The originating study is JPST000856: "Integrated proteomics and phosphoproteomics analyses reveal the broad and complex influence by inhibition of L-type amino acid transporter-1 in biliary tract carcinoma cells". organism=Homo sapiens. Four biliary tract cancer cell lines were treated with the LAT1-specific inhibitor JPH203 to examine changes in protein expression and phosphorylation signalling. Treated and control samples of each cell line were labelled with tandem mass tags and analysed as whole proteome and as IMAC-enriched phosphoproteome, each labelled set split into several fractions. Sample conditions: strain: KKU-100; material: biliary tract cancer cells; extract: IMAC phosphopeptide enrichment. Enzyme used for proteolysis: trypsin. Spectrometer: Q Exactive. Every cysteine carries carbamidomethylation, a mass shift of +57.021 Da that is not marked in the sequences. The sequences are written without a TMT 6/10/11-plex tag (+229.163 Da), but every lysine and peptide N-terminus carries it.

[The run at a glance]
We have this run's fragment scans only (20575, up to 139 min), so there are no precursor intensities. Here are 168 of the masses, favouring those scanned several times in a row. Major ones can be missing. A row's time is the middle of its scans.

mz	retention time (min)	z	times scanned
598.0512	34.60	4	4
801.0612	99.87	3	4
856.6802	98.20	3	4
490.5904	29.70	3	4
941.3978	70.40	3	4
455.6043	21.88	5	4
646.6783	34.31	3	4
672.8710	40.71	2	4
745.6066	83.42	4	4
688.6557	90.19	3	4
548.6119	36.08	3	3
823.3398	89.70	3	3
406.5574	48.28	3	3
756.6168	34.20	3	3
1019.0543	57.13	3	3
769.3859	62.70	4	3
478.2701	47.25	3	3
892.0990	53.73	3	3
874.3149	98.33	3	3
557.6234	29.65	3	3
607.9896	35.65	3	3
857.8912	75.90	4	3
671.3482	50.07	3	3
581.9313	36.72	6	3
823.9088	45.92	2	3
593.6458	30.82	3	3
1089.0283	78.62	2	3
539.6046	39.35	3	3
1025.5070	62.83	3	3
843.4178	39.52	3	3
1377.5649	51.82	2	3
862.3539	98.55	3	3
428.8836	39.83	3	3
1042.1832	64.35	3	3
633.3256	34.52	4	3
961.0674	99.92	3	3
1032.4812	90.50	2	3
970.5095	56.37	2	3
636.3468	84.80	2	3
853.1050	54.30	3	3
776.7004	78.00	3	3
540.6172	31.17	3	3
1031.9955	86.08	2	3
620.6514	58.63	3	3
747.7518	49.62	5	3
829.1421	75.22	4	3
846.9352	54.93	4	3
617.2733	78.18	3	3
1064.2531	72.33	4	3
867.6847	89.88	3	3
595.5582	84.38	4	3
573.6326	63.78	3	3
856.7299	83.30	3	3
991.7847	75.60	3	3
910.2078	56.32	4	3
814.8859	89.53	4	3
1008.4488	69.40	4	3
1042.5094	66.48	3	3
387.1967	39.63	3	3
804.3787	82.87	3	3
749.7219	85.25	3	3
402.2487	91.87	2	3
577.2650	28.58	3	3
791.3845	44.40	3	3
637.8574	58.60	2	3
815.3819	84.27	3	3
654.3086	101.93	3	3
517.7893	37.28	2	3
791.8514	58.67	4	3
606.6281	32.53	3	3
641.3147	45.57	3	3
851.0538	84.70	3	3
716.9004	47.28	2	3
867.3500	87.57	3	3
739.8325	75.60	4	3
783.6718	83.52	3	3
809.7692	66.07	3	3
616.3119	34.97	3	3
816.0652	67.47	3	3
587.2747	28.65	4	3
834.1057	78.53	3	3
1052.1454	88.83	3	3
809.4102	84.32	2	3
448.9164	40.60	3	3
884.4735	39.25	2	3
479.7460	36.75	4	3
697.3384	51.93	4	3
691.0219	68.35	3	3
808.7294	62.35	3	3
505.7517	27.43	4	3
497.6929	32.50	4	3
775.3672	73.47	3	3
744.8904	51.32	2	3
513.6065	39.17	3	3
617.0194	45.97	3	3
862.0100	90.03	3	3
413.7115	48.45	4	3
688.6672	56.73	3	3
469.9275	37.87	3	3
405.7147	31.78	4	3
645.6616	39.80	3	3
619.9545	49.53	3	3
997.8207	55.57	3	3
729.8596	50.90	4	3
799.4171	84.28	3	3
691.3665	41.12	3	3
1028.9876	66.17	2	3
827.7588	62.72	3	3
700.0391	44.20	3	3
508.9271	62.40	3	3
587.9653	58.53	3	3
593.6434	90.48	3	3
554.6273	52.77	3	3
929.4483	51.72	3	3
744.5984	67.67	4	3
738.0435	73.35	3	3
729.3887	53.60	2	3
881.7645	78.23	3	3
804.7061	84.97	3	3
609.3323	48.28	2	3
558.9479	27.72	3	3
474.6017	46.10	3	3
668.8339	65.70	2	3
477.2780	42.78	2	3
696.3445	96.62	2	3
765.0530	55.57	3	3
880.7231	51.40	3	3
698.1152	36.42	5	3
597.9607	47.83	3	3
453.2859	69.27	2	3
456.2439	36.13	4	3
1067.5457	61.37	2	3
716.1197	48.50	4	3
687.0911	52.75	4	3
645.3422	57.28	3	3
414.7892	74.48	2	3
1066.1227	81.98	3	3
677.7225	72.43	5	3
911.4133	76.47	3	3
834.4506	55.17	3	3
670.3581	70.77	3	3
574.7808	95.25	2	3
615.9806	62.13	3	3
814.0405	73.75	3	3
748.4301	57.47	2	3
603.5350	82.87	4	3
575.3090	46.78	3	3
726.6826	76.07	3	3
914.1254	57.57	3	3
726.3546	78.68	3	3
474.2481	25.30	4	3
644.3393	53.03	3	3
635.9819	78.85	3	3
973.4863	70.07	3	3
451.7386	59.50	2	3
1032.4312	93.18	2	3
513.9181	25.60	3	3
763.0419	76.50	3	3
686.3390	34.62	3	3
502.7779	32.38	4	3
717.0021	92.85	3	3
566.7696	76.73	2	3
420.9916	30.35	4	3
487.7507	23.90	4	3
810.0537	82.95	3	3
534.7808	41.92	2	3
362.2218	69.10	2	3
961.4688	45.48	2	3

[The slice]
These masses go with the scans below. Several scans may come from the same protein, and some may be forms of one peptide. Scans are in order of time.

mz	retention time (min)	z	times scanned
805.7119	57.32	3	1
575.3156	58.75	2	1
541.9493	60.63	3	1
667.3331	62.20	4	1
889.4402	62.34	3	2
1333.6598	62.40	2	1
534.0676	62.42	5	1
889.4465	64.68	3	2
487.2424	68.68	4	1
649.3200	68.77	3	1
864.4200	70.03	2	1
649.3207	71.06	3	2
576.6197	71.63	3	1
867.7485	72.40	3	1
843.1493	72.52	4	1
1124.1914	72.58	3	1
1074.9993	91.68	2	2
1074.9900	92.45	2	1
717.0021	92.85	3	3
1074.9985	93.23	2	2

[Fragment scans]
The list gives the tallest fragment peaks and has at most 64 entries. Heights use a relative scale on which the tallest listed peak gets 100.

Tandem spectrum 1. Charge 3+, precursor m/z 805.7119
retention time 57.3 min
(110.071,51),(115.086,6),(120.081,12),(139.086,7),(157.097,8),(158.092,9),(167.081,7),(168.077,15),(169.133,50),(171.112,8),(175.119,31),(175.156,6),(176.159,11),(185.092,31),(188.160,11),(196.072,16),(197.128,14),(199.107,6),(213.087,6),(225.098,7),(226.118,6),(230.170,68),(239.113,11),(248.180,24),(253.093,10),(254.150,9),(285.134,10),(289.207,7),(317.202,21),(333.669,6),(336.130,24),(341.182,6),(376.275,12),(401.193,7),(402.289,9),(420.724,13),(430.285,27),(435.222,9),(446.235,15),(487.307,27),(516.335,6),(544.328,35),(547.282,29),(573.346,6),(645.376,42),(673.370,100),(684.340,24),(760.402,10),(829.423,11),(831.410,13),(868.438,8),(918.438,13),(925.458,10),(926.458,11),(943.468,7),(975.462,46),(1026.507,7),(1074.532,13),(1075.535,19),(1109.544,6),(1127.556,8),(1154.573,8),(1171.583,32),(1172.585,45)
Interpreted peaks:
175.12  y1 +R
446.24  y4 +EAA
547.28  y5 +T
684.34  y6 +H
831.41  y7 +F
918.44  y8 +S
975.46  y9 +G
1074.53  y10 +V
1171.58  y11 +P
317.20  b1 +S
430.29  b2 +L
487.31  b3 +G
544.33  b4 +G
673.37  b5 +E
760.40  b6 +S
158.09  y1-NH3
333.67  y6-H2O++
829.42  b7-H3PO4
943.47  b9-H3PO4
289.21  a1
402.29  a2
516.34  a4
645.38  a5
157.10  internal VG
169.13  internal PV-CO
171.11  internal LG
197.13  internal PV
199.11  internal TP
239.11  internal HT
254.15  internal PVG
285.13  internal FH
341.18  internal PVGS
110.07  imm(H)
120.08  imm(F)
230.17  whole tag
1075.54  y10 isotope
1172.59  y11 isotope
Candidate peptides:
1) SLGGESS(+79.97)GGTTPVGSFHTEAAR isolated at M+1 | moderate
2) SLGGESSGGTT(+79.97)PVGSFHTEAAR isolated at M+1 | very weak
3) SLGGESSGGT(+79.97)TPVGSFHTEAAR isolated at M+1 | very weak
Positional isomers that this scan does not fully resolve.
Source protein: Rho guanine nucleotide exchange factor 11 (ARHGEF11, O15085)

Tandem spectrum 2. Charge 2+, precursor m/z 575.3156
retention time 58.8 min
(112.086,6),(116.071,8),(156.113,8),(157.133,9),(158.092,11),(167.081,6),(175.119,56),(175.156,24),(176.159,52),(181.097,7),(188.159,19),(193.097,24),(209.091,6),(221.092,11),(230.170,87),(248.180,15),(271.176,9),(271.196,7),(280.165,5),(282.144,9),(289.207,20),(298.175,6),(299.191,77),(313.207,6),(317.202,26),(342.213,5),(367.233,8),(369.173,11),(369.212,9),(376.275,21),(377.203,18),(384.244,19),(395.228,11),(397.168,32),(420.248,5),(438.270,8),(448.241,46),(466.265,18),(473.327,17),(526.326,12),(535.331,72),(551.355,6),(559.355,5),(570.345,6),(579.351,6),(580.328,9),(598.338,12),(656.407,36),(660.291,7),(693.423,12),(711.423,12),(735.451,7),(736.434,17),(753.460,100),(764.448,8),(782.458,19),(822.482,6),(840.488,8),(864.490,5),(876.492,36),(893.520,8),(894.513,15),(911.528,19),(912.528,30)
Interpreted peaks:
175.12  y1 +R
559.36  y5
656.41  y6 +P
753.46  y7 +P
397.17  b1 +S(+79.97)
158.09  y1-NH3
271.18  y2-NH3
342.21  y3-NH3
735.45  y7-H2O
736.43  y7-NH3
580.33  b4-H3PO4
660.29  b4-H2O
764.45  b6-H3PO4
369.17  a1
526.33  parent-H3PO4++
280.17  internal PSL-H2O
282.14  internal PPS
298.18  internal PSL
369.21  internal PSLA
395.23  internal PPSL
466.27  internal PPSLA
579.35  internal PPSLAL
112.09  imm(R-NH3)
230.17  whole tag
Candidate peptides:
1) S(+79.97)PPSLALR | very strong
Source protein: Rho guanine nucleotide exchange factor 11 (ARHGEF11, O15085)

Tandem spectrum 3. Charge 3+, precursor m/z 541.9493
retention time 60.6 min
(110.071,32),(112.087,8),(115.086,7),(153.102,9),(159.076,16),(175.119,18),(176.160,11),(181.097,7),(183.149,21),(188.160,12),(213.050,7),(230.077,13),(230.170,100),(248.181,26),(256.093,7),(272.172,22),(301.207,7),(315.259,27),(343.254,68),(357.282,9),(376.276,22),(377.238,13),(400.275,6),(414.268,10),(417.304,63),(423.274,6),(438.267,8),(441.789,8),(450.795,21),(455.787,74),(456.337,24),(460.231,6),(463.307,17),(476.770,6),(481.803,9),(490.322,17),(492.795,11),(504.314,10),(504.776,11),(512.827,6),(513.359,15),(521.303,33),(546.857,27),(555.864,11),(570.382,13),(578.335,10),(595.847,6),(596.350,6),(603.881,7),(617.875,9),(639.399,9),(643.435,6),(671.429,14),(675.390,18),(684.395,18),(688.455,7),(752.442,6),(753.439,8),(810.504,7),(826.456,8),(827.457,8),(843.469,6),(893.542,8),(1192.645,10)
Interpreted peaks:
343.25  b1 +L
456.34  b2 +L
513.36  b3 +G
570.38  b4 +G
671.43  b5 +T
414.27  b6++ +R
504.78  b7++ +T(+79.97)
159.08  y2-H2O
810.50  b6-NH3
455.79  b7-H3PO4++
504.31  b8-H3PO4++
617.88  b10-H3PO4++
675.39  b11-H3PO4++
315.26  a1
643.44  a5
112.09  imm(R-NH3)
230.17  whole tag
Candidate peptides:
1) LLGGTRT(+79.97)PINDAS | very strong
Source protein: Solute carrier family 35 member F6 (SLC35F6, Q8N357)

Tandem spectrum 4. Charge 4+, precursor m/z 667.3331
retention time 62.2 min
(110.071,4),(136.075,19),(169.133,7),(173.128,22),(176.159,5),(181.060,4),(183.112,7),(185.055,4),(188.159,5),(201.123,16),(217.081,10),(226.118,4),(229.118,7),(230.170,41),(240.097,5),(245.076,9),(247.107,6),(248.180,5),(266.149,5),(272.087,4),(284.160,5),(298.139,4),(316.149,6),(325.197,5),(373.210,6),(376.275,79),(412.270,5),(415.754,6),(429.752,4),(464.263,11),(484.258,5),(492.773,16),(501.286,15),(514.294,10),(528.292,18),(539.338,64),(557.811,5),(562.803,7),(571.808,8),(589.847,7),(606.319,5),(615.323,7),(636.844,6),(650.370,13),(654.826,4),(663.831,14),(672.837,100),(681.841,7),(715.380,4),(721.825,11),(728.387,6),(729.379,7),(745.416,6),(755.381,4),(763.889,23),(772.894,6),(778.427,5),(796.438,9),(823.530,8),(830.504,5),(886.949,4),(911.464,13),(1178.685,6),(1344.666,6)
Interpreted peaks:
376.28  y1 +K
539.34  y2 +Y
796.44  y4 +EQ
911.46  y5 +D
745.42  b5
373.21  b5++
429.75  b6++ +I
721.83  b12++
650.37  y3-NH3
778.43  y4-H2O
728.39  b5-NH3
464.26  b7-H3PO4++
492.77  b8-H3PO4++
528.29  b9-H3PO4++
571.81  b10-H3PO4++
615.32  b11-H3PO4++
1344.67  b12-H3PO4
672.84  b12-H3PO4++
729.38  b13-H3PO4++
772.89  b14-H3PO4++
886.95  b16-H3PO4++
173.13  internal IS-CO
183.11  internal IS-H2O
201.12  internal IS
217.08  internal DE-CO
229.12  internal DI
245.08  internal DE
298.14  internal SDI-H2O
316.15  internal SDI
136.08  imm(Y)
230.17  whole tag
Candidate peptides:
1) RTGSNIS(+79.97)GASSDISLDEQYK | very strong
Source protein: Oxysterol-binding protein 1 (OSBP, P22059)

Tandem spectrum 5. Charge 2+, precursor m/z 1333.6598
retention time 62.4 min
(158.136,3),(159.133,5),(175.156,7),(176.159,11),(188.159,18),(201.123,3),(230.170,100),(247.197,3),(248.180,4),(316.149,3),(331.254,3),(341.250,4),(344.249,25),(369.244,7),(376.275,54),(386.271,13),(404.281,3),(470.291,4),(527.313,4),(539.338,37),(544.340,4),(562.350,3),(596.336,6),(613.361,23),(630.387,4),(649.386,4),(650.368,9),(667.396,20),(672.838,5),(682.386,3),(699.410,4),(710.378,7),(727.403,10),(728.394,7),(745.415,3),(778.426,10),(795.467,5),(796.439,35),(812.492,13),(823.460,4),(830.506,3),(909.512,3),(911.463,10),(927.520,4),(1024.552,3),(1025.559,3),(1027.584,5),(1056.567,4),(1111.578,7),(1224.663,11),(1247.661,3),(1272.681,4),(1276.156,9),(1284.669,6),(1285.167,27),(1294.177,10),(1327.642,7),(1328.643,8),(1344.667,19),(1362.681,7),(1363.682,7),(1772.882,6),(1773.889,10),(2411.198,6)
Interpreted peaks:
376.28  y1 +K
539.34  y2 +Y
667.40  y3 +Q
796.44  y4 +E
911.46  y5 +D
1024.55  y6 +L
1111.58  y7 +S
1224.66  y8 +I
386.27  b1 +R
544.34  b3 +TG
745.42  b5 +SN
649.39  y3-H2O
650.37  y3-NH3
778.43  y4-H2O
470.29  b2-NH3
527.31  b3-NH3
613.36  b4-H2O
727.40  b5-H2O
728.39  b5-NH3
927.52  b7-H2O
1056.57  b9-NH3
1344.67  b12-H3PO4
672.84  b12-H3PO4++
1772.88  b16-H3PO4
1284.67  parent-H3PO4++
201.12  internal IS
316.15  internal DIS
230.17  whole tag
1025.56  y6 isotope
1773.89  b16-H3PO4 isotope
Candidate peptides:
1) RTGSNISGASS(+79.97)DISLDEQYK | weak
2) RTGSNISGAS(+79.97)SDISLDEQYK | very weak
3) RTGSNIS(+79.97)GASSDISLDEQYK | very weak
Positional isomers that this scan does not fully resolve.
Source protein: Oxysterol-binding protein 1 (OSBP, P22059)

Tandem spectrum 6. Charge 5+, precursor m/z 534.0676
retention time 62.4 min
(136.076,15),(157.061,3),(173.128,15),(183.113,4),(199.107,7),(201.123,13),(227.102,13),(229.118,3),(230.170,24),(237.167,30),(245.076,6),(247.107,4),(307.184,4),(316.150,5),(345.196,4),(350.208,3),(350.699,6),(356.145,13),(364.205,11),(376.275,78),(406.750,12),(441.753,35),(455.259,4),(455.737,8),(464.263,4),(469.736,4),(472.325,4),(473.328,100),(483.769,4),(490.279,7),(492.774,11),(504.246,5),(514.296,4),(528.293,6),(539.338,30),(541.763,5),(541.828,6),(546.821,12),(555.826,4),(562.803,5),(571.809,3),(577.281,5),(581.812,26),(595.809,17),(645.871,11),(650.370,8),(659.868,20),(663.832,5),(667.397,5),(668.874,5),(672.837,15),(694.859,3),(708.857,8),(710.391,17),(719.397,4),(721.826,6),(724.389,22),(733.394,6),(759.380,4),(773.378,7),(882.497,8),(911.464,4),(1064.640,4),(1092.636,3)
Same neutral mass as scan 4, in a different charge state and at about the same time. A modification may sit on another residue here, which would move the fragments between the two sites. The peaks in common include that scan's b12++, y1, y2 and y5.
Interpreted peaks:
376.28  y1 +K
539.34  y2 +Y
667.40  y3 +Q
911.46  y5 +DE
469.74  b6++
541.76  b8++ +SG
577.28  b9++ +A
721.83  b12++ +SSD
650.37  y3-NH3
307.18  b4-H3PO4++
364.21  b5-H3PO4++
464.26  b7-H3PO4++
504.25  b7-H2O++
492.77  b8-H3PO4++
528.29  b9-H3PO4++
571.81  b10-H3PO4++
672.84  b12-H3PO4++
316.15  internal SDI
136.08  imm(Y)
230.17  whole tag
Candidate peptides:
1) RTGS(+79.97)NISGASSDISLDEQYK | moderate
2) RT(+79.97)GSNISGASSDISLDEQYK | very weak
Positional isomers that this scan does not fully resolve.
Source protein: Oxysterol-binding protein 1 (OSBP, P22059)

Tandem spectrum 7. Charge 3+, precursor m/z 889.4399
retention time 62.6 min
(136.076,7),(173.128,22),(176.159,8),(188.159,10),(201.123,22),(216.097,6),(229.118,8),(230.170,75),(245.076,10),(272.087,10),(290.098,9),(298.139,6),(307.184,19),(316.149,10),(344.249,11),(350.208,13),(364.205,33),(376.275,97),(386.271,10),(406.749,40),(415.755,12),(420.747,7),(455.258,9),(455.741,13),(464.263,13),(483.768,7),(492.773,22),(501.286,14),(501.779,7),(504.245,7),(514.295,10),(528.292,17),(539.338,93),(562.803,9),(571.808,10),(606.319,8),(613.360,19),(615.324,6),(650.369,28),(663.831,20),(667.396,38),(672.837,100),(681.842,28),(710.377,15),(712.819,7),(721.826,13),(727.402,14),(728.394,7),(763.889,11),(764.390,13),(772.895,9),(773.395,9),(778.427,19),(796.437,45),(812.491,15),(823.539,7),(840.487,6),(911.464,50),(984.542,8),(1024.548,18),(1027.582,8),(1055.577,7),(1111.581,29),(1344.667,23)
Same neutral mass as scan 4, at another charge and at about the same time. A modification may sit on another residue here, which would move the fragments between the two sites. Recurring here: that scan's b12++, y1, y2, y4 and y5.
Interpreted peaks:
376.28  y1 +K
539.34  y2 +Y
667.40  y3 +Q
796.44  y4 +E
911.46  y5 +D
1024.55  y6 +L
1111.58  y7 +S
386.27  b1 +R
721.83  b12++
650.37  y3-NH3
778.43  y4-H2O
613.36  b4-H3PO4
307.18  b4-H3PO4++
727.40  b5-H3PO4
364.21  b5-H3PO4++
840.49  b6-H3PO4
420.75  b6-H3PO4++
464.26  b7-H3PO4++
504.25  b7-H2O++
984.54  b8-H3PO4
492.77  b8-H3PO4++
1055.58  b9-H3PO4
528.29  b9-H3PO4++
571.81  b10-H3PO4++
615.32  b11-H3PO4++
1344.67  b12-H3PO4
672.84  b12-H3PO4++
712.82  b12-H2O++
772.90  b14-H3PO4++
173.13  internal IS-CO
201.12  internal IS
216.10  internal SGA
229.12  internal DI
245.08  internal DE
272.09  internal SSD-H2O
290.10  internal SSD
298.14  internal SDI-H2O
316.15  internal SDI
136.08  imm(Y)
230.17  whole tag
773.40  b14-H3PO4++ isotope
Candidate peptides:
1) RTGS(+79.97)NISGASSDISLDEQYK | moderate
2) RT(+79.97)GSNISGASSDISLDEQYK | very weak
Positional isomers that this scan does not fully resolve.
Source protein: Oxysterol-binding protein 1 (OSBP, P22059)

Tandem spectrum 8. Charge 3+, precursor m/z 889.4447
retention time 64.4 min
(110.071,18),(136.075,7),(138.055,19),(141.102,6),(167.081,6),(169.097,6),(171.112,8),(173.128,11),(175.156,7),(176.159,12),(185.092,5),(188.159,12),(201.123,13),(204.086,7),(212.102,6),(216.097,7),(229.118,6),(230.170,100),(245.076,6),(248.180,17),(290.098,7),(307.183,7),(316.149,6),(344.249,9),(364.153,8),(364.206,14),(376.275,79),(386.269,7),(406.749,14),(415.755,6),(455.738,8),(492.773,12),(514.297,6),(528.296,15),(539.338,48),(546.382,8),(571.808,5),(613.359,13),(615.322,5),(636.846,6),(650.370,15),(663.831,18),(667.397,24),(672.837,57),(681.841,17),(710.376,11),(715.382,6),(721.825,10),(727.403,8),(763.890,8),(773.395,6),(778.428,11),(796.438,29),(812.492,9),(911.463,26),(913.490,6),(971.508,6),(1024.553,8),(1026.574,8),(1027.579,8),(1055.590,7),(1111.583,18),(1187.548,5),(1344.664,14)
Same neutral mass as scan 4, in a different charge state, but 2 min later. A modification may sit on another residue here, which would move the fragments between the two sites. Shared peaks include scan 4's b12++, y1, y2, y4 and y5.
Interpreted peaks:
376.28  y1 +K
539.34  y2 +Y
667.40  y3 +Q
796.44  y4 +E
911.46  y5 +D
1024.55  y6 +L
1111.58  y7 +S
386.27  b1 +R
721.83  b12++
650.37  y3-NH3
778.43  y4-H2O
613.36  b4-H3PO4
307.18  b4-H3PO4++
727.40  b5-H3PO4
364.21  b5-H3PO4++
492.77  b8-H3PO4++
528.30  b9-H3PO4++
571.81  b10-H3PO4++
615.32  b11-H3PO4++
1344.66  b12-H3PO4
672.84  b12-H3PO4++
173.13  internal IS-CO
201.12  internal IS
216.10  internal SGA
229.12  internal DI
245.08  internal DE
290.10  internal SSD
316.15  internal SDI
136.08  imm(Y)
230.17  whole tag
Candidate peptides:
1) RTGS(+79.97)NISGASSDISLDEQYK | moderate
2) RT(+79.97)GSNISGASSDISLDEQYK | very weak
Positional isomers that this scan does not fully resolve.
Source protein: Oxysterol-binding protein 1 (OSBP, P22059)

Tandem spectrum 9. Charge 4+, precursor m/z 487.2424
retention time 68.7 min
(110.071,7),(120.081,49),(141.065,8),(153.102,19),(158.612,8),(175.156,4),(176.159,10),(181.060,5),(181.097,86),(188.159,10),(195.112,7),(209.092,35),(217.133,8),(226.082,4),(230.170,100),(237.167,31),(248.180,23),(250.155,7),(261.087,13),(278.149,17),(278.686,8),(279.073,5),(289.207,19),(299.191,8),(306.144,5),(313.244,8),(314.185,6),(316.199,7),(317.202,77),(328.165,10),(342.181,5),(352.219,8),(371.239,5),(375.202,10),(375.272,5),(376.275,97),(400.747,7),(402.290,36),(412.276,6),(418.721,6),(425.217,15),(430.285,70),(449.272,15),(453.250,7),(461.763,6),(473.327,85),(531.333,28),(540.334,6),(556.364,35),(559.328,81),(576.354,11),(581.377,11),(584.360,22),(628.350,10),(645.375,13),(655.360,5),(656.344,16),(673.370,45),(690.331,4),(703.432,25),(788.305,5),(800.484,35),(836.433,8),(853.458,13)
Interpreted peaks:
376.28  y1 +K
473.33  y2 +P
237.17  y2++
317.20  b1 +S
430.29  b2 +L
559.33  b3 +E
673.37  b4 +N
556.36  y3-H3PO4
278.69  y3-H3PO4++
703.43  y4-H3PO4
352.22  y4-H3PO4++
800.48  y5-H3PO4
400.75  y5-H3PO4++
449.27  y6-H3PO4++
412.28  b2-H2O
655.36  b4-H2O
656.34  b4-NH3
853.46  b6-H3PO4
289.21  a1
402.29  a2
531.33  a3
645.38  a4
195.11  internal PP
279.07  internal PT(+79.97)
342.18  internal PPF
120.08  imm(F)
230.17  whole tag
Candidate peptides:
1) SLENPT(+79.97)PPFT(+79.97)PK | very strong
Source protein: Rho guanine nucleotide exchange factor 11 (ARHGEF11, O15085)

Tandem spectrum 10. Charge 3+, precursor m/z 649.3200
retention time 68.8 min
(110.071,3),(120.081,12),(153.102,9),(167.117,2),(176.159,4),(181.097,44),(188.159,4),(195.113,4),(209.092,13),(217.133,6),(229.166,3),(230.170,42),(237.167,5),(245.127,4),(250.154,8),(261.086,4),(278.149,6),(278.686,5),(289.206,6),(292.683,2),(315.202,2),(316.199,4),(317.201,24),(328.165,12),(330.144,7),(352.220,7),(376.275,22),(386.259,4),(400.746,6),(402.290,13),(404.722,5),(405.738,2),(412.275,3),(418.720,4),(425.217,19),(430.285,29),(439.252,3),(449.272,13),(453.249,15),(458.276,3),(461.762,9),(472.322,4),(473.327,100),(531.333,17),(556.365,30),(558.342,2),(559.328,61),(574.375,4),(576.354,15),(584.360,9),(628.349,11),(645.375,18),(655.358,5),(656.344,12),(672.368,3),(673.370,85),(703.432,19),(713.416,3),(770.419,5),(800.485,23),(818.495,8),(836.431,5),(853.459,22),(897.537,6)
The same neutral mass as scan 9, at another charge and at about the same time. Shared peaks include that scan's b1, b2, b3, b4, y1, y2 and y2++.
Interpreted peaks:
376.28  y1 +K
473.33  y2 +P
237.17  y2++
317.20  b1 +S
430.29  b2 +L
559.33  b3 +E
673.37  b4 +N
770.42  b5 +P
556.37  y3-H3PO4
278.69  y3-H3PO4++
703.43  y4-H3PO4
352.22  y4-H3PO4++
800.49  y5-H3PO4
400.75  y5-H3PO4++
897.54  y6-H3PO4
449.27  y6-H3PO4++
412.28  b2-H2O
655.36  b4-H2O
656.34  b4-NH3
853.46  b6-H3PO4
289.21  a1
402.29  a2
531.33  a3
645.38  a4
167.12  internal PP-CO
195.11  internal PP
217.13  internal PF-CO
245.13  internal PF
120.08  imm(F)
230.17  whole tag
Candidate peptides:
1) SLENPT(+79.97)PPFT(+79.97)PK | very strong
Source protein: Rho guanine nucleotide exchange factor 11 (ARHGEF11, O15085)

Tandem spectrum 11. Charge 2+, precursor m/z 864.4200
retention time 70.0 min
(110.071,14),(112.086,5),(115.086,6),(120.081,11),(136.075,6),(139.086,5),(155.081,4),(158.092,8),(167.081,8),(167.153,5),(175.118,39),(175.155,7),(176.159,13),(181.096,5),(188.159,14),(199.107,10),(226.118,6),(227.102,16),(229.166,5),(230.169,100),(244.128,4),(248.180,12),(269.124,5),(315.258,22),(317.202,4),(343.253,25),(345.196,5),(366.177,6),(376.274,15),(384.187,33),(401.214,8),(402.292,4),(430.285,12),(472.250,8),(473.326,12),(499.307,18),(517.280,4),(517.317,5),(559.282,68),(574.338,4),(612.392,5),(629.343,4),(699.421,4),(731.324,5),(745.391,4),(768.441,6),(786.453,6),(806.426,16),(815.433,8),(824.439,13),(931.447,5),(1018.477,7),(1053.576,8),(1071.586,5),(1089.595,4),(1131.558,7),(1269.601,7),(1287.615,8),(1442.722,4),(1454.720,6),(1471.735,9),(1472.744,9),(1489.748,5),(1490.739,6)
Interpreted peaks:
175.12  y1 +R
401.21  y3 +PE
472.25  y4 +A
559.28  y5 +S
731.32  y7 +GD
931.45  y9 +SL
1018.48  y10 +S
1131.56  y11 +L
343.25  b1 +L
430.29  b2 +S
158.09  y1-NH3
384.19  y3-NH3
1287.62  y13-H3PO4
499.31  b3-H3PO4
612.39  b4-H3PO4
699.42  b5-H3PO4
786.45  b6-H3PO4
1071.59  b9-H3PO4
315.26  a1
402.29  a2
815.43  parent-H3PO4++
199.11  internal PE-CO
227.10  internal PE
112.09  imm(R-NH3)
230.17  whole tag
Candidate peptides:
1) LSS(+79.97)LSSLGDSAPER | strong
Source protein: Rho guanine nucleotide exchange factor 11 (ARHGEF11, O15085)

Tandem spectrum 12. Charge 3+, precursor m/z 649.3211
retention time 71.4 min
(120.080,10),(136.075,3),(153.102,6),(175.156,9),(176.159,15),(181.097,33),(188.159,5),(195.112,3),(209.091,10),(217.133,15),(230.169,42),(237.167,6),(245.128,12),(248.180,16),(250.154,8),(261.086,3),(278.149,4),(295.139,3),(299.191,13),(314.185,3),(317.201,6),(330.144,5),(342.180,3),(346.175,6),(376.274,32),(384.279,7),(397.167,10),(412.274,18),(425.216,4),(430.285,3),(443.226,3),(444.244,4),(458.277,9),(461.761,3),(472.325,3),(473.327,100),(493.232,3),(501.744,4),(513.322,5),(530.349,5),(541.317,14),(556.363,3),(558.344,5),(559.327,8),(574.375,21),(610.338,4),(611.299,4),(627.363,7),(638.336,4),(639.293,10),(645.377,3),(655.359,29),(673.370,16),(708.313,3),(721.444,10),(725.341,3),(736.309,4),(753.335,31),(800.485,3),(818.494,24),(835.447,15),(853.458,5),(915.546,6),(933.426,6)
Same neutral mass as scan 9, at another charge, but 3 min later. A modification may sit on another residue here, which would move the fragments between the two sites. Recurring here: that scan's y1, y2 and y2++.
Interpreted peaks:
376.27  y1 +K
473.33  y2 +P
237.17  y2++
574.38  y3 +T
721.44  y4 +F
818.49  y5 +P
915.55  y6 +P
458.28  y6++
397.17  b1 +S(+79.97)
639.29  b3 +LE
753.34  b4 +N
556.36  y3-H2O
800.49  y5-H2O
412.27  b2-H3PO4
541.32  b3-H3PO4
655.36  b4-H3PO4
736.31  b4-NH3
933.43  b6-H3PO4
611.30  a3
725.34  a4
195.11  internal PP
217.13  internal PF-CO
245.13  internal PF
342.18  internal PPF
346.18  internal PFT
443.23  internal PPFT
120.08  imm(F)
230.17  whole tag
Candidate peptides:
1) S(+79.97)LENPT(+79.97)PPFTPK | very strong
Source protein: Rho guanine nucleotide exchange factor 11 (ARHGEF11, O15085)

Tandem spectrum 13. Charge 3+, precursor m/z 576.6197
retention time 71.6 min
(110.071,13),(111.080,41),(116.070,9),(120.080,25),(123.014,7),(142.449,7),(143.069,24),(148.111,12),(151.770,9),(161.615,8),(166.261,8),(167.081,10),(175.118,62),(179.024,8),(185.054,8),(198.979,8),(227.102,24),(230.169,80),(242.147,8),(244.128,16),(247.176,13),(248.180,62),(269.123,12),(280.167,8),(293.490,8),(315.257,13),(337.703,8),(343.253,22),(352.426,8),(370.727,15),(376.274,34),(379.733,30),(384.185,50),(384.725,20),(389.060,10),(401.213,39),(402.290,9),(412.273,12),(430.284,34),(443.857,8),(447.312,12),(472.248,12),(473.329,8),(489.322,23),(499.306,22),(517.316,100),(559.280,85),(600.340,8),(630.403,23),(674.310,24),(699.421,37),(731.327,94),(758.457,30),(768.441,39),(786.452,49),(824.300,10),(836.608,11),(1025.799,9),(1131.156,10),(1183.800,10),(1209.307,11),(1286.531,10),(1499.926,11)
The same neutral mass as scan 11, at another charge, but 2 min later. A modification may sit on another residue here, which would move the fragments between the two sites. Shared peaks include that scan's b1, b2, y1, y3, y4, y5 and y7.
Interpreted peaks:
175.12  y1 +R
401.21  y3 +PE
472.25  y4 +A
559.28  y5 +S
674.31  y6 +D
731.33  y7 +G
343.25  b1 +L
430.28  b2 +S
517.32  b3 +S
630.40  b4 +L
384.19  y3-NH3
412.27  b2-H2O
499.31  b3-H2O
699.42  b5-H3PO4
786.45  b6-H3PO4
315.26  a1
402.29  a2
489.32  a3
227.10  internal PE
230.17  whole tag
Candidate peptides:
1) LSSLS(+79.97)SLGDSAPER | moderate
2) LSSLSS(+79.97)LGDSAPER | very weak
Positional isomers that this scan does not fully resolve.
Source protein: Rho guanine nucleotide exchange factor 11 (ARHGEF11, O15085)

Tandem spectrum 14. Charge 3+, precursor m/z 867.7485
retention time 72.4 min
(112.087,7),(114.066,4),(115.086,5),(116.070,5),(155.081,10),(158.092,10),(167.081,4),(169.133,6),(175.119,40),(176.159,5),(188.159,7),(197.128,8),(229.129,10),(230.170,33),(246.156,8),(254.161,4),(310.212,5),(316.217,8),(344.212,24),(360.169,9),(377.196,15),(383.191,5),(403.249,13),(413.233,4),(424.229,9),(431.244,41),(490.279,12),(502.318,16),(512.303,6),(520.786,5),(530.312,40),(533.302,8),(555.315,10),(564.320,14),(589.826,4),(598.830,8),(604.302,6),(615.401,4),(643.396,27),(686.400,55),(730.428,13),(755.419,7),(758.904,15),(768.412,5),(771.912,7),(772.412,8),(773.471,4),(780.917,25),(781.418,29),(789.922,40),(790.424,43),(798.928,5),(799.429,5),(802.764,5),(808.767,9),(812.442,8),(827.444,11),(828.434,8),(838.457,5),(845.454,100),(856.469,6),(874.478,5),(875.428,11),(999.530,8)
Interpreted peaks:
175.12  y1 +R
246.16  y2 +A
377.20  y3 +M
490.28  y4 +I
686.40  y6 +PV
604.30  y10++
344.21  b1 +N
431.24  b2 +S
530.31  b3 +V
643.40  b4 +L
730.43  b5 +S
845.45  b6 +D
999.53  b8 +PG
158.09  y1-NH3
229.13  y2-NH3
360.17  y3-NH3
755.42  y7-H3PO4
856.47  y8-H3PO4
555.32  y10-H3PO4++
413.23  b2-H2O
512.30  b3-H2O
827.44  b6-H2O
828.43  b6-NH3
316.22  a1
403.25  a2
502.32  a3
615.40  a4
155.08  internal PG
169.13  internal PV-CO
197.13  internal PV
254.16  internal PR
310.21  internal PVI
383.19  internal DPGL
112.09  imm(R-NH3)
230.17  whole tag
Candidate peptides:
1) NSVLSDPGLDS(+79.97)PRTS(+79.97)PVIMAR | strong
Source protein: Rho guanine nucleotide exchange factor 11 (ARHGEF11, O15085)

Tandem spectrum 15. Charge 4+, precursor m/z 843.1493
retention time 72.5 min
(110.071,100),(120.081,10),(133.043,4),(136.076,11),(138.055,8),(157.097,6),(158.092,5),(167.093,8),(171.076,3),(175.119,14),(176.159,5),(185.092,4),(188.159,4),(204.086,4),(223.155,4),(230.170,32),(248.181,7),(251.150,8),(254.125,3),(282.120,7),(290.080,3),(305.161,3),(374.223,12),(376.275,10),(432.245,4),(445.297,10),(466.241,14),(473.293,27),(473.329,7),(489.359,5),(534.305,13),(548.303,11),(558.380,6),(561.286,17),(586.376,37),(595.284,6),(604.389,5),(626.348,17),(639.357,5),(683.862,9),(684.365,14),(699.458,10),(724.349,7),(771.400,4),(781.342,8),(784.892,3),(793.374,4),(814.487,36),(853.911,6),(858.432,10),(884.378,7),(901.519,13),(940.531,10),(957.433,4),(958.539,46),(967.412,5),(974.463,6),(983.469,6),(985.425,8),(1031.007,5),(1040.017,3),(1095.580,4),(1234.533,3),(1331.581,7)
Interpreted peaks:
175.12  y1 +R
466.24  y4 +GSF
595.28  y5 +E
781.34  y7 +GE
626.35  y9++ +LK
683.86  y10++ +D
784.89  y12++ +SD
374.22  b2 +GS
473.29  b3 +V
586.38  b4 +I
699.46  b5 +L
814.49  b6 +D
901.52  b7 +S
958.54  b8 +G
548.30  b9++ +H
158.09  y1-NH3
305.16  y2-NH3
940.53  b8-H2O
639.36  b11-H3PO4++
445.30  a3
558.38  a4
223.16  internal HL-CO
251.15  internal HL
282.12  internal SGH
110.07  imm(H)
120.08  imm(F)
230.17  whole tag
Candidate peptides:
1) GSVILDSGHLS(+79.97)TASS(+79.97)SDDLKGEEGSFR | very weak
2) GSVILDSGHLS(+79.97)TAS(+79.97)SSDDLKGEEGSFR | very weak
3) GSVILDSGHLS(+79.97)T(+79.97)ASSSDDLKGEEGSFR | very weak
Positional isomers that this scan does not fully resolve.
Source protein: Unconventional myosin-XVIIIa (MYO18A, Q92614), if the peptide is right

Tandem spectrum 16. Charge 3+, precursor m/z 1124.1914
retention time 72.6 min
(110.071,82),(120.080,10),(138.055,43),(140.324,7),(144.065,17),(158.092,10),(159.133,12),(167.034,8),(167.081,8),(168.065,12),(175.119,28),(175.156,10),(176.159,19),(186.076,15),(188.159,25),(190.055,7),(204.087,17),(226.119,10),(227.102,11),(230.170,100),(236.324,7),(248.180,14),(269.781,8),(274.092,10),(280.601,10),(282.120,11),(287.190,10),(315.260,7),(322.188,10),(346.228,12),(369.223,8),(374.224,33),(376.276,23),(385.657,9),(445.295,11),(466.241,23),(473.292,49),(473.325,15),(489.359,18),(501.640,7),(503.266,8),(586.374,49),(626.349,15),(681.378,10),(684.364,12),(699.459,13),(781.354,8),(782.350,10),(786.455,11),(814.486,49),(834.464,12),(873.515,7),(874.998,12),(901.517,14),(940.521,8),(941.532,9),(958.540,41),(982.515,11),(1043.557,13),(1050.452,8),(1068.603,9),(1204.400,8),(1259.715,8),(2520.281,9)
Interpreted peaks:
175.12  y1 +R
322.19  y2 +F
466.24  y4 +GS
781.35  y7 +GEE
626.35  y9++ +LK
287.19  b1 +G
374.22  b2 +S
473.29  b3 +V
586.37  b4 +I
699.46  b5 +L
814.49  b6 +D
901.52  b7 +S
958.54  b8 +G
158.09  y1-NH3
940.52  b8-H2O
346.23  a2
445.30  a3
282.12  internal SGH
110.07  imm(H)
120.08  imm(F)
230.17  whole tag
941.53  b8-H2O isotope
Candidate peptides:
1) GSVILDSGHLS(+79.97)TASSS(+79.97)DDLKGEEGSFR isolated at M+1 | very weak
2) GSVILDSGHLS(+79.97)TASS(+79.97)SDDLKGEEGSFR isolated at M+1 | very weak
3) GSVILDSGHLS(+79.97)T(+79.97)ASSSDDLKGEEGSFR isolated at M+1 | very weak
4) GSVILDSGHLS(+79.97)TAS(+79.97)SSDDLKGEEGSFR isolated at M+1 | very weak
Positional isomers that this scan does not fully resolve.
Source protein: Unconventional myosin-XVIIIa (MYO18A, Q92614), if the peptide is right

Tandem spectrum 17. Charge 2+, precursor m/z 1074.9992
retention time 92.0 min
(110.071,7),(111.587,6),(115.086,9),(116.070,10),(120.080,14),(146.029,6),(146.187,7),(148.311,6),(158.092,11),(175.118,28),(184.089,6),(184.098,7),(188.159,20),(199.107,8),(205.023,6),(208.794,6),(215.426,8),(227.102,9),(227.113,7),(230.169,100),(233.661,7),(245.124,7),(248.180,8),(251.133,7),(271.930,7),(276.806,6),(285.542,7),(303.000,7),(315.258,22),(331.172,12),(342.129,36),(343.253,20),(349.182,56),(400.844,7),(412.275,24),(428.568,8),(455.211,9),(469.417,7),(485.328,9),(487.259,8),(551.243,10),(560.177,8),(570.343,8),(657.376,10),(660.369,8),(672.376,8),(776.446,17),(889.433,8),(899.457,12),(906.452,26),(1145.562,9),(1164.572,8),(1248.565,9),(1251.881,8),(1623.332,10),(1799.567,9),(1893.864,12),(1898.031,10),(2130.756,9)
Interpreted peaks:
175.12  y1 +R
349.18  y3 +SS
551.24  y5 +SD
906.45  y8 +LLE
343.25  b1 +L
158.09  y1-NH3
245.12  y2-NH3
331.17  y3-H2O
412.28  b2-H3PO4
570.34  b4-H3PO4
657.38  b5-H3PO4
1145.56  b9-H3PO4
315.26  a1
342.13  internal PED
455.21  internal PEDL
120.08  imm(F)
230.17  whole tag
Candidate peptides:
1) LS(+79.97)TGSFPEDLLESDSSR | strong
2) LST(+79.97)GSFPEDLLESDSSR | very weak
3) LSTGS(+79.97)FPEDLLESDSSR | very weak
Positional isomers that this scan does not fully resolve.
Source protein: Rho guanine nucleotide exchange factor 11 (ARHGEF11, O15085)

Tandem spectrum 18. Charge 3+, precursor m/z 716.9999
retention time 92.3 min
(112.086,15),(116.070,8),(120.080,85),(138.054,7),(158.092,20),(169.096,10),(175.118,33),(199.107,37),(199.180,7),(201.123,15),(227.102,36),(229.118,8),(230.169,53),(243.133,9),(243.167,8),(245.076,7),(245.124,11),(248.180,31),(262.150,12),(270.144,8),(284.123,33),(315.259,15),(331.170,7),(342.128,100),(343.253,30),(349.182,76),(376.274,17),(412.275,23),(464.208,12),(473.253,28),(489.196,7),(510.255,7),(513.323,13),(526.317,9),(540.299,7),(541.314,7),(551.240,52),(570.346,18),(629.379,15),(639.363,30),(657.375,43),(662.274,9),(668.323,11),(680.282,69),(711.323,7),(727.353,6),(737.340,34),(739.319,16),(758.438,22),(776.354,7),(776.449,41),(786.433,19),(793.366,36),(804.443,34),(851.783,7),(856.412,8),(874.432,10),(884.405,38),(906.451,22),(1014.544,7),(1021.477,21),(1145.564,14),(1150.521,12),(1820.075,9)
Same neutral mass as scan 17, at another charge and at about the same time. Recurring here: that scan's b1, y1, y3, y5 and y8.
Interpreted peaks:
175.12  y1 +R
262.15  y2 +S
349.18  y3 +S
464.21  y4 +D
551.24  y5 +S
680.28  y6 +E
793.37  y7 +L
906.45  y8 +L
1021.48  y9 +D
1150.52  y10 +E
343.25  b1 +L
510.26  b2 +S(+79.97)
668.32  b4 +TG
158.09  y1-NH3
245.12  y2-NH3
331.17  y3-H2O
662.27  y6-H2O
412.28  b2-H3PO4
513.32  b3-H3PO4
570.35  b4-H3PO4
657.38  b5-H3PO4
737.34  b5-H2O
804.44  b6-H3PO4
884.41  b6-H2O
1145.56  b9-H3PO4
315.26  a1
711.32  parent-NH3+++
199.11  internal PE-CO
201.12  internal DL-CO
227.10  internal PE
229.12  internal DL
243.13  internal LE
245.08  internal ED
342.13  internal PED
489.20  internal FPED
112.09  imm(R-NH3)
120.08  imm(F)
230.17  whole tag
Candidate peptides:
1) LS(+79.97)TGSFPEDLLESDSSR | strong
Source protein: Rho guanine nucleotide exchange factor 11 (ARHGEF11, O15085)

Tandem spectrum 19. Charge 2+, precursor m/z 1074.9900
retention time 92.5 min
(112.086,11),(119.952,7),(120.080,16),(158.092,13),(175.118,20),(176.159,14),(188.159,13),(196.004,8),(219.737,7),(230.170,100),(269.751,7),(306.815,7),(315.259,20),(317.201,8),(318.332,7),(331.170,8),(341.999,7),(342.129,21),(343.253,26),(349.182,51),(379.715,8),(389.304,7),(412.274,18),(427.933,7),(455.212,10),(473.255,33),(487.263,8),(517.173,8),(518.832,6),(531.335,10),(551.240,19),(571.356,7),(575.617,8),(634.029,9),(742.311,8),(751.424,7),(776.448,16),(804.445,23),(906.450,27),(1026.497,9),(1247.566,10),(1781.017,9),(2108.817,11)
Interpreted peaks:
175.12  y1 +R
349.18  y3 +SS
551.24  y5 +SD
906.45  y8 +LLE
1247.57  y11 +PED
343.25  b1 +L
531.34  b3 +ST
158.09  y1-NH3
331.17  y3-H2O
412.27  b2-H2O
804.45  b6-H3PO4
315.26  a1
342.13  internal PED
455.21  internal PEDL
112.09  imm(R-NH3)
120.08  imm(F)
230.17  whole tag
Candidate peptides:
1) LSTGS(+79.97)FPEDLLESDSSR | weak
2) LS(+79.97)TGSFPEDLLESDSSR | very weak
Positional isomers that this scan does not fully resolve.
Source protein: Rho guanine nucleotide exchange factor 11 (ARHGEF11, O15085)

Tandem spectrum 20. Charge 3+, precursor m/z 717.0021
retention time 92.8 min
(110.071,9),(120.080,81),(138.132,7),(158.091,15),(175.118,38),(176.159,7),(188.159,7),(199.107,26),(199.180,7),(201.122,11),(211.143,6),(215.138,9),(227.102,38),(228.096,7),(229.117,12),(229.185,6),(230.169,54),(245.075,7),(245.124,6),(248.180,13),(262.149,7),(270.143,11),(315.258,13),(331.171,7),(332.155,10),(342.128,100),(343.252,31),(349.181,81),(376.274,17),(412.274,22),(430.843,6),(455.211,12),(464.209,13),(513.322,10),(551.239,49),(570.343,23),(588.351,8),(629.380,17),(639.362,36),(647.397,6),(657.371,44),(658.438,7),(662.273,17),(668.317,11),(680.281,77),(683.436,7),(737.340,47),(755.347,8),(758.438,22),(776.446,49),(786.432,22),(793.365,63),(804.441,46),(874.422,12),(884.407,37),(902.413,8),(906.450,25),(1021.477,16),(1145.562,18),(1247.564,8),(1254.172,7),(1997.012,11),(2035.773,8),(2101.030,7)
Same neutral mass as scan 17, at another charge. Recurring here: scan 17's b1, y1, y3, y5 and y8.
Interpreted peaks:
175.12  y1 +R
262.15  y2 +S
349.18  y3 +S
464.21  y4 +D
551.24  y5 +S
680.28  y6 +E
793.37  y7 +L
906.45  y8 +L
1021.48  y9 +D
1247.56  y11 +PE
343.25  b1 +L
668.32  b4 +S(+79.97)TG
755.35  b5 +S
902.41  b6 +F
158.09  y1-NH3
245.12  y2-NH3
331.17  y3-H2O
332.16  y3-NH3
662.27  y6-H2O
412.27  b2-H3PO4
513.32  b3-H3PO4
570.34  b4-H3PO4
657.37  b5-H3PO4
737.34  b5-H2O
804.44  b6-H3PO4
884.41  b6-H2O
1145.56  b9-H3PO4
315.26  a1
874.42  a6
199.11  internal PE-CO
201.12  internal DL-CO
227.10  internal PE
229.12  internal DL
245.08  internal ED
342.13  internal PED
455.21  internal PEDL
120.08  imm(F)
230.17  whole tag
Candidate peptides:
1) LS(+79.97)TGSFPEDLLESDSSR | strong
2) LST(+79.97)GSFPEDLLESDSSR | very weak
Positional isomers that this scan does not fully resolve.
Source protein: Rho guanine nucleotide exchange factor 11 (ARHGEF11, O15085)

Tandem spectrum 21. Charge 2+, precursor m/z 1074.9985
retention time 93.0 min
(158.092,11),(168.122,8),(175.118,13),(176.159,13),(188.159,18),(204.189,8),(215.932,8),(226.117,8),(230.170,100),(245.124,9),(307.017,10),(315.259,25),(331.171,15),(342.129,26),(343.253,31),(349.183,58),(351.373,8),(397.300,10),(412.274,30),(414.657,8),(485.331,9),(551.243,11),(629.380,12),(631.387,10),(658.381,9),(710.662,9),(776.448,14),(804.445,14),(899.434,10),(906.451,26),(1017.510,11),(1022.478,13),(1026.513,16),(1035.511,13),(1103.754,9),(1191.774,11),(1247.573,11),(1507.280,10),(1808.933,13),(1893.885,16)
The same precursor as scan 17. Shared peaks include that scan's b1, y1, y3, y5 and y8.
Interpreted peaks:
175.12  y1 +R
349.18  y3 +SS
551.24  y5 +SD
906.45  y8 +LLE
1247.57  y11 +PED
343.25  b1 +L
158.09  y1-NH3
245.12  y2-NH3
331.17  y3-H2O
412.27  b2-H3PO4
804.45  b6-H3PO4
315.26  a1
342.13  internal PED
230.17  whole tag
Candidate peptides:
1) LS(+79.97)TGSFPEDLLESDSSR | moderate
2) LSTGS(+79.97)FPEDLLESDSSR | very weak
3) LST(+79.97)GSFPEDLLESDSSR | very weak
Positional isomers that this scan does not fully resolve.
Source protein: Rho guanine nucleotide exchange factor 11 (ARHGEF11, O15085)

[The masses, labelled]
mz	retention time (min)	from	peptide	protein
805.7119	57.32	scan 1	SLGGESS(+79.97)GGTTPVGSFHTEAAR isolated at M+1 (site uncertain)	ARHGEF11
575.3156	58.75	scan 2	S(+79.97)PPSLALR	ARHGEF11
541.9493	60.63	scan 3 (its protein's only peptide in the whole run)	LLGGTRT(+79.97)PINDAS	SLC35F6 (rests on one peptide)
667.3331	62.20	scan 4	RTGSNIS(+79.97)GASSDISLDEQYK	OSBP
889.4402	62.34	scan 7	RTGS(+79.97)NISGASSDISLDEQYK (site uncertain)	OSBP
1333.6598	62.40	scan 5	RTGSNISGASS(+79.97)DISLDEQYK (site uncertain)	OSBP
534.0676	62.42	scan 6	RTGS(+79.97)NISGASSDISLDEQYK (site uncertain)	OSBP
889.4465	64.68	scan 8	RTGS(+79.97)NISGASSDISLDEQYK (site uncertain)	OSBP
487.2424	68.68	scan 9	SLENPT(+79.97)PPFT(+79.97)PK	ARHGEF11
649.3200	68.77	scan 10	SLENPT(+79.97)PPFT(+79.97)PK	ARHGEF11
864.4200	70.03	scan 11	LSS(+79.97)LSSLGDSAPER	ARHGEF11
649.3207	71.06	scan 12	S(+79.97)LENPT(+79.97)PPFTPK	ARHGEF11
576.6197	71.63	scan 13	LSSLS(+79.97)SLGDSAPER (site uncertain)	ARHGEF11
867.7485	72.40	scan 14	NSVLSDPGLDS(+79.97)PRTS(+79.97)PVIMAR	ARHGEF11
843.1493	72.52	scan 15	GSVILDSGHLS(+79.97)TASS(+79.97)SDDLKGEEGSFR (only a guess)	MYO18A, if the peptide is right
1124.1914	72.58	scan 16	GSVILDSGHLS(+79.97)TASSS(+79.97)DDLKGEEGSFR isolated at M+1 (only a guess)	MYO18A, if the peptide is right
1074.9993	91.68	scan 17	LS(+79.97)TGSFPEDLLESDSSR (site uncertain)	ARHGEF11
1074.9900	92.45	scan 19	LSTGS(+79.97)FPEDLLESDSSR (site uncertain)	ARHGEF11
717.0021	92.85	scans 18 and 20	LS(+79.97)TGSFPEDLLESDSSR	ARHGEF11
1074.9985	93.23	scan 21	LS(+79.97)TGSFPEDLLESDSSR (site uncertain)	ARHGEF11

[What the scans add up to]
- Scans 1, 2, 9, 10, 11, 12, 13, 14, 17, 18, 19, 20 and 21: 6 peptides of Rho guanine nucleotide exchange factor 11 (ARHGEF11, O15085). These scans cover residues 12-25, 241-261, 588-604, 663-674, 1413-1420 and 1452-1473 of its 1522 residues.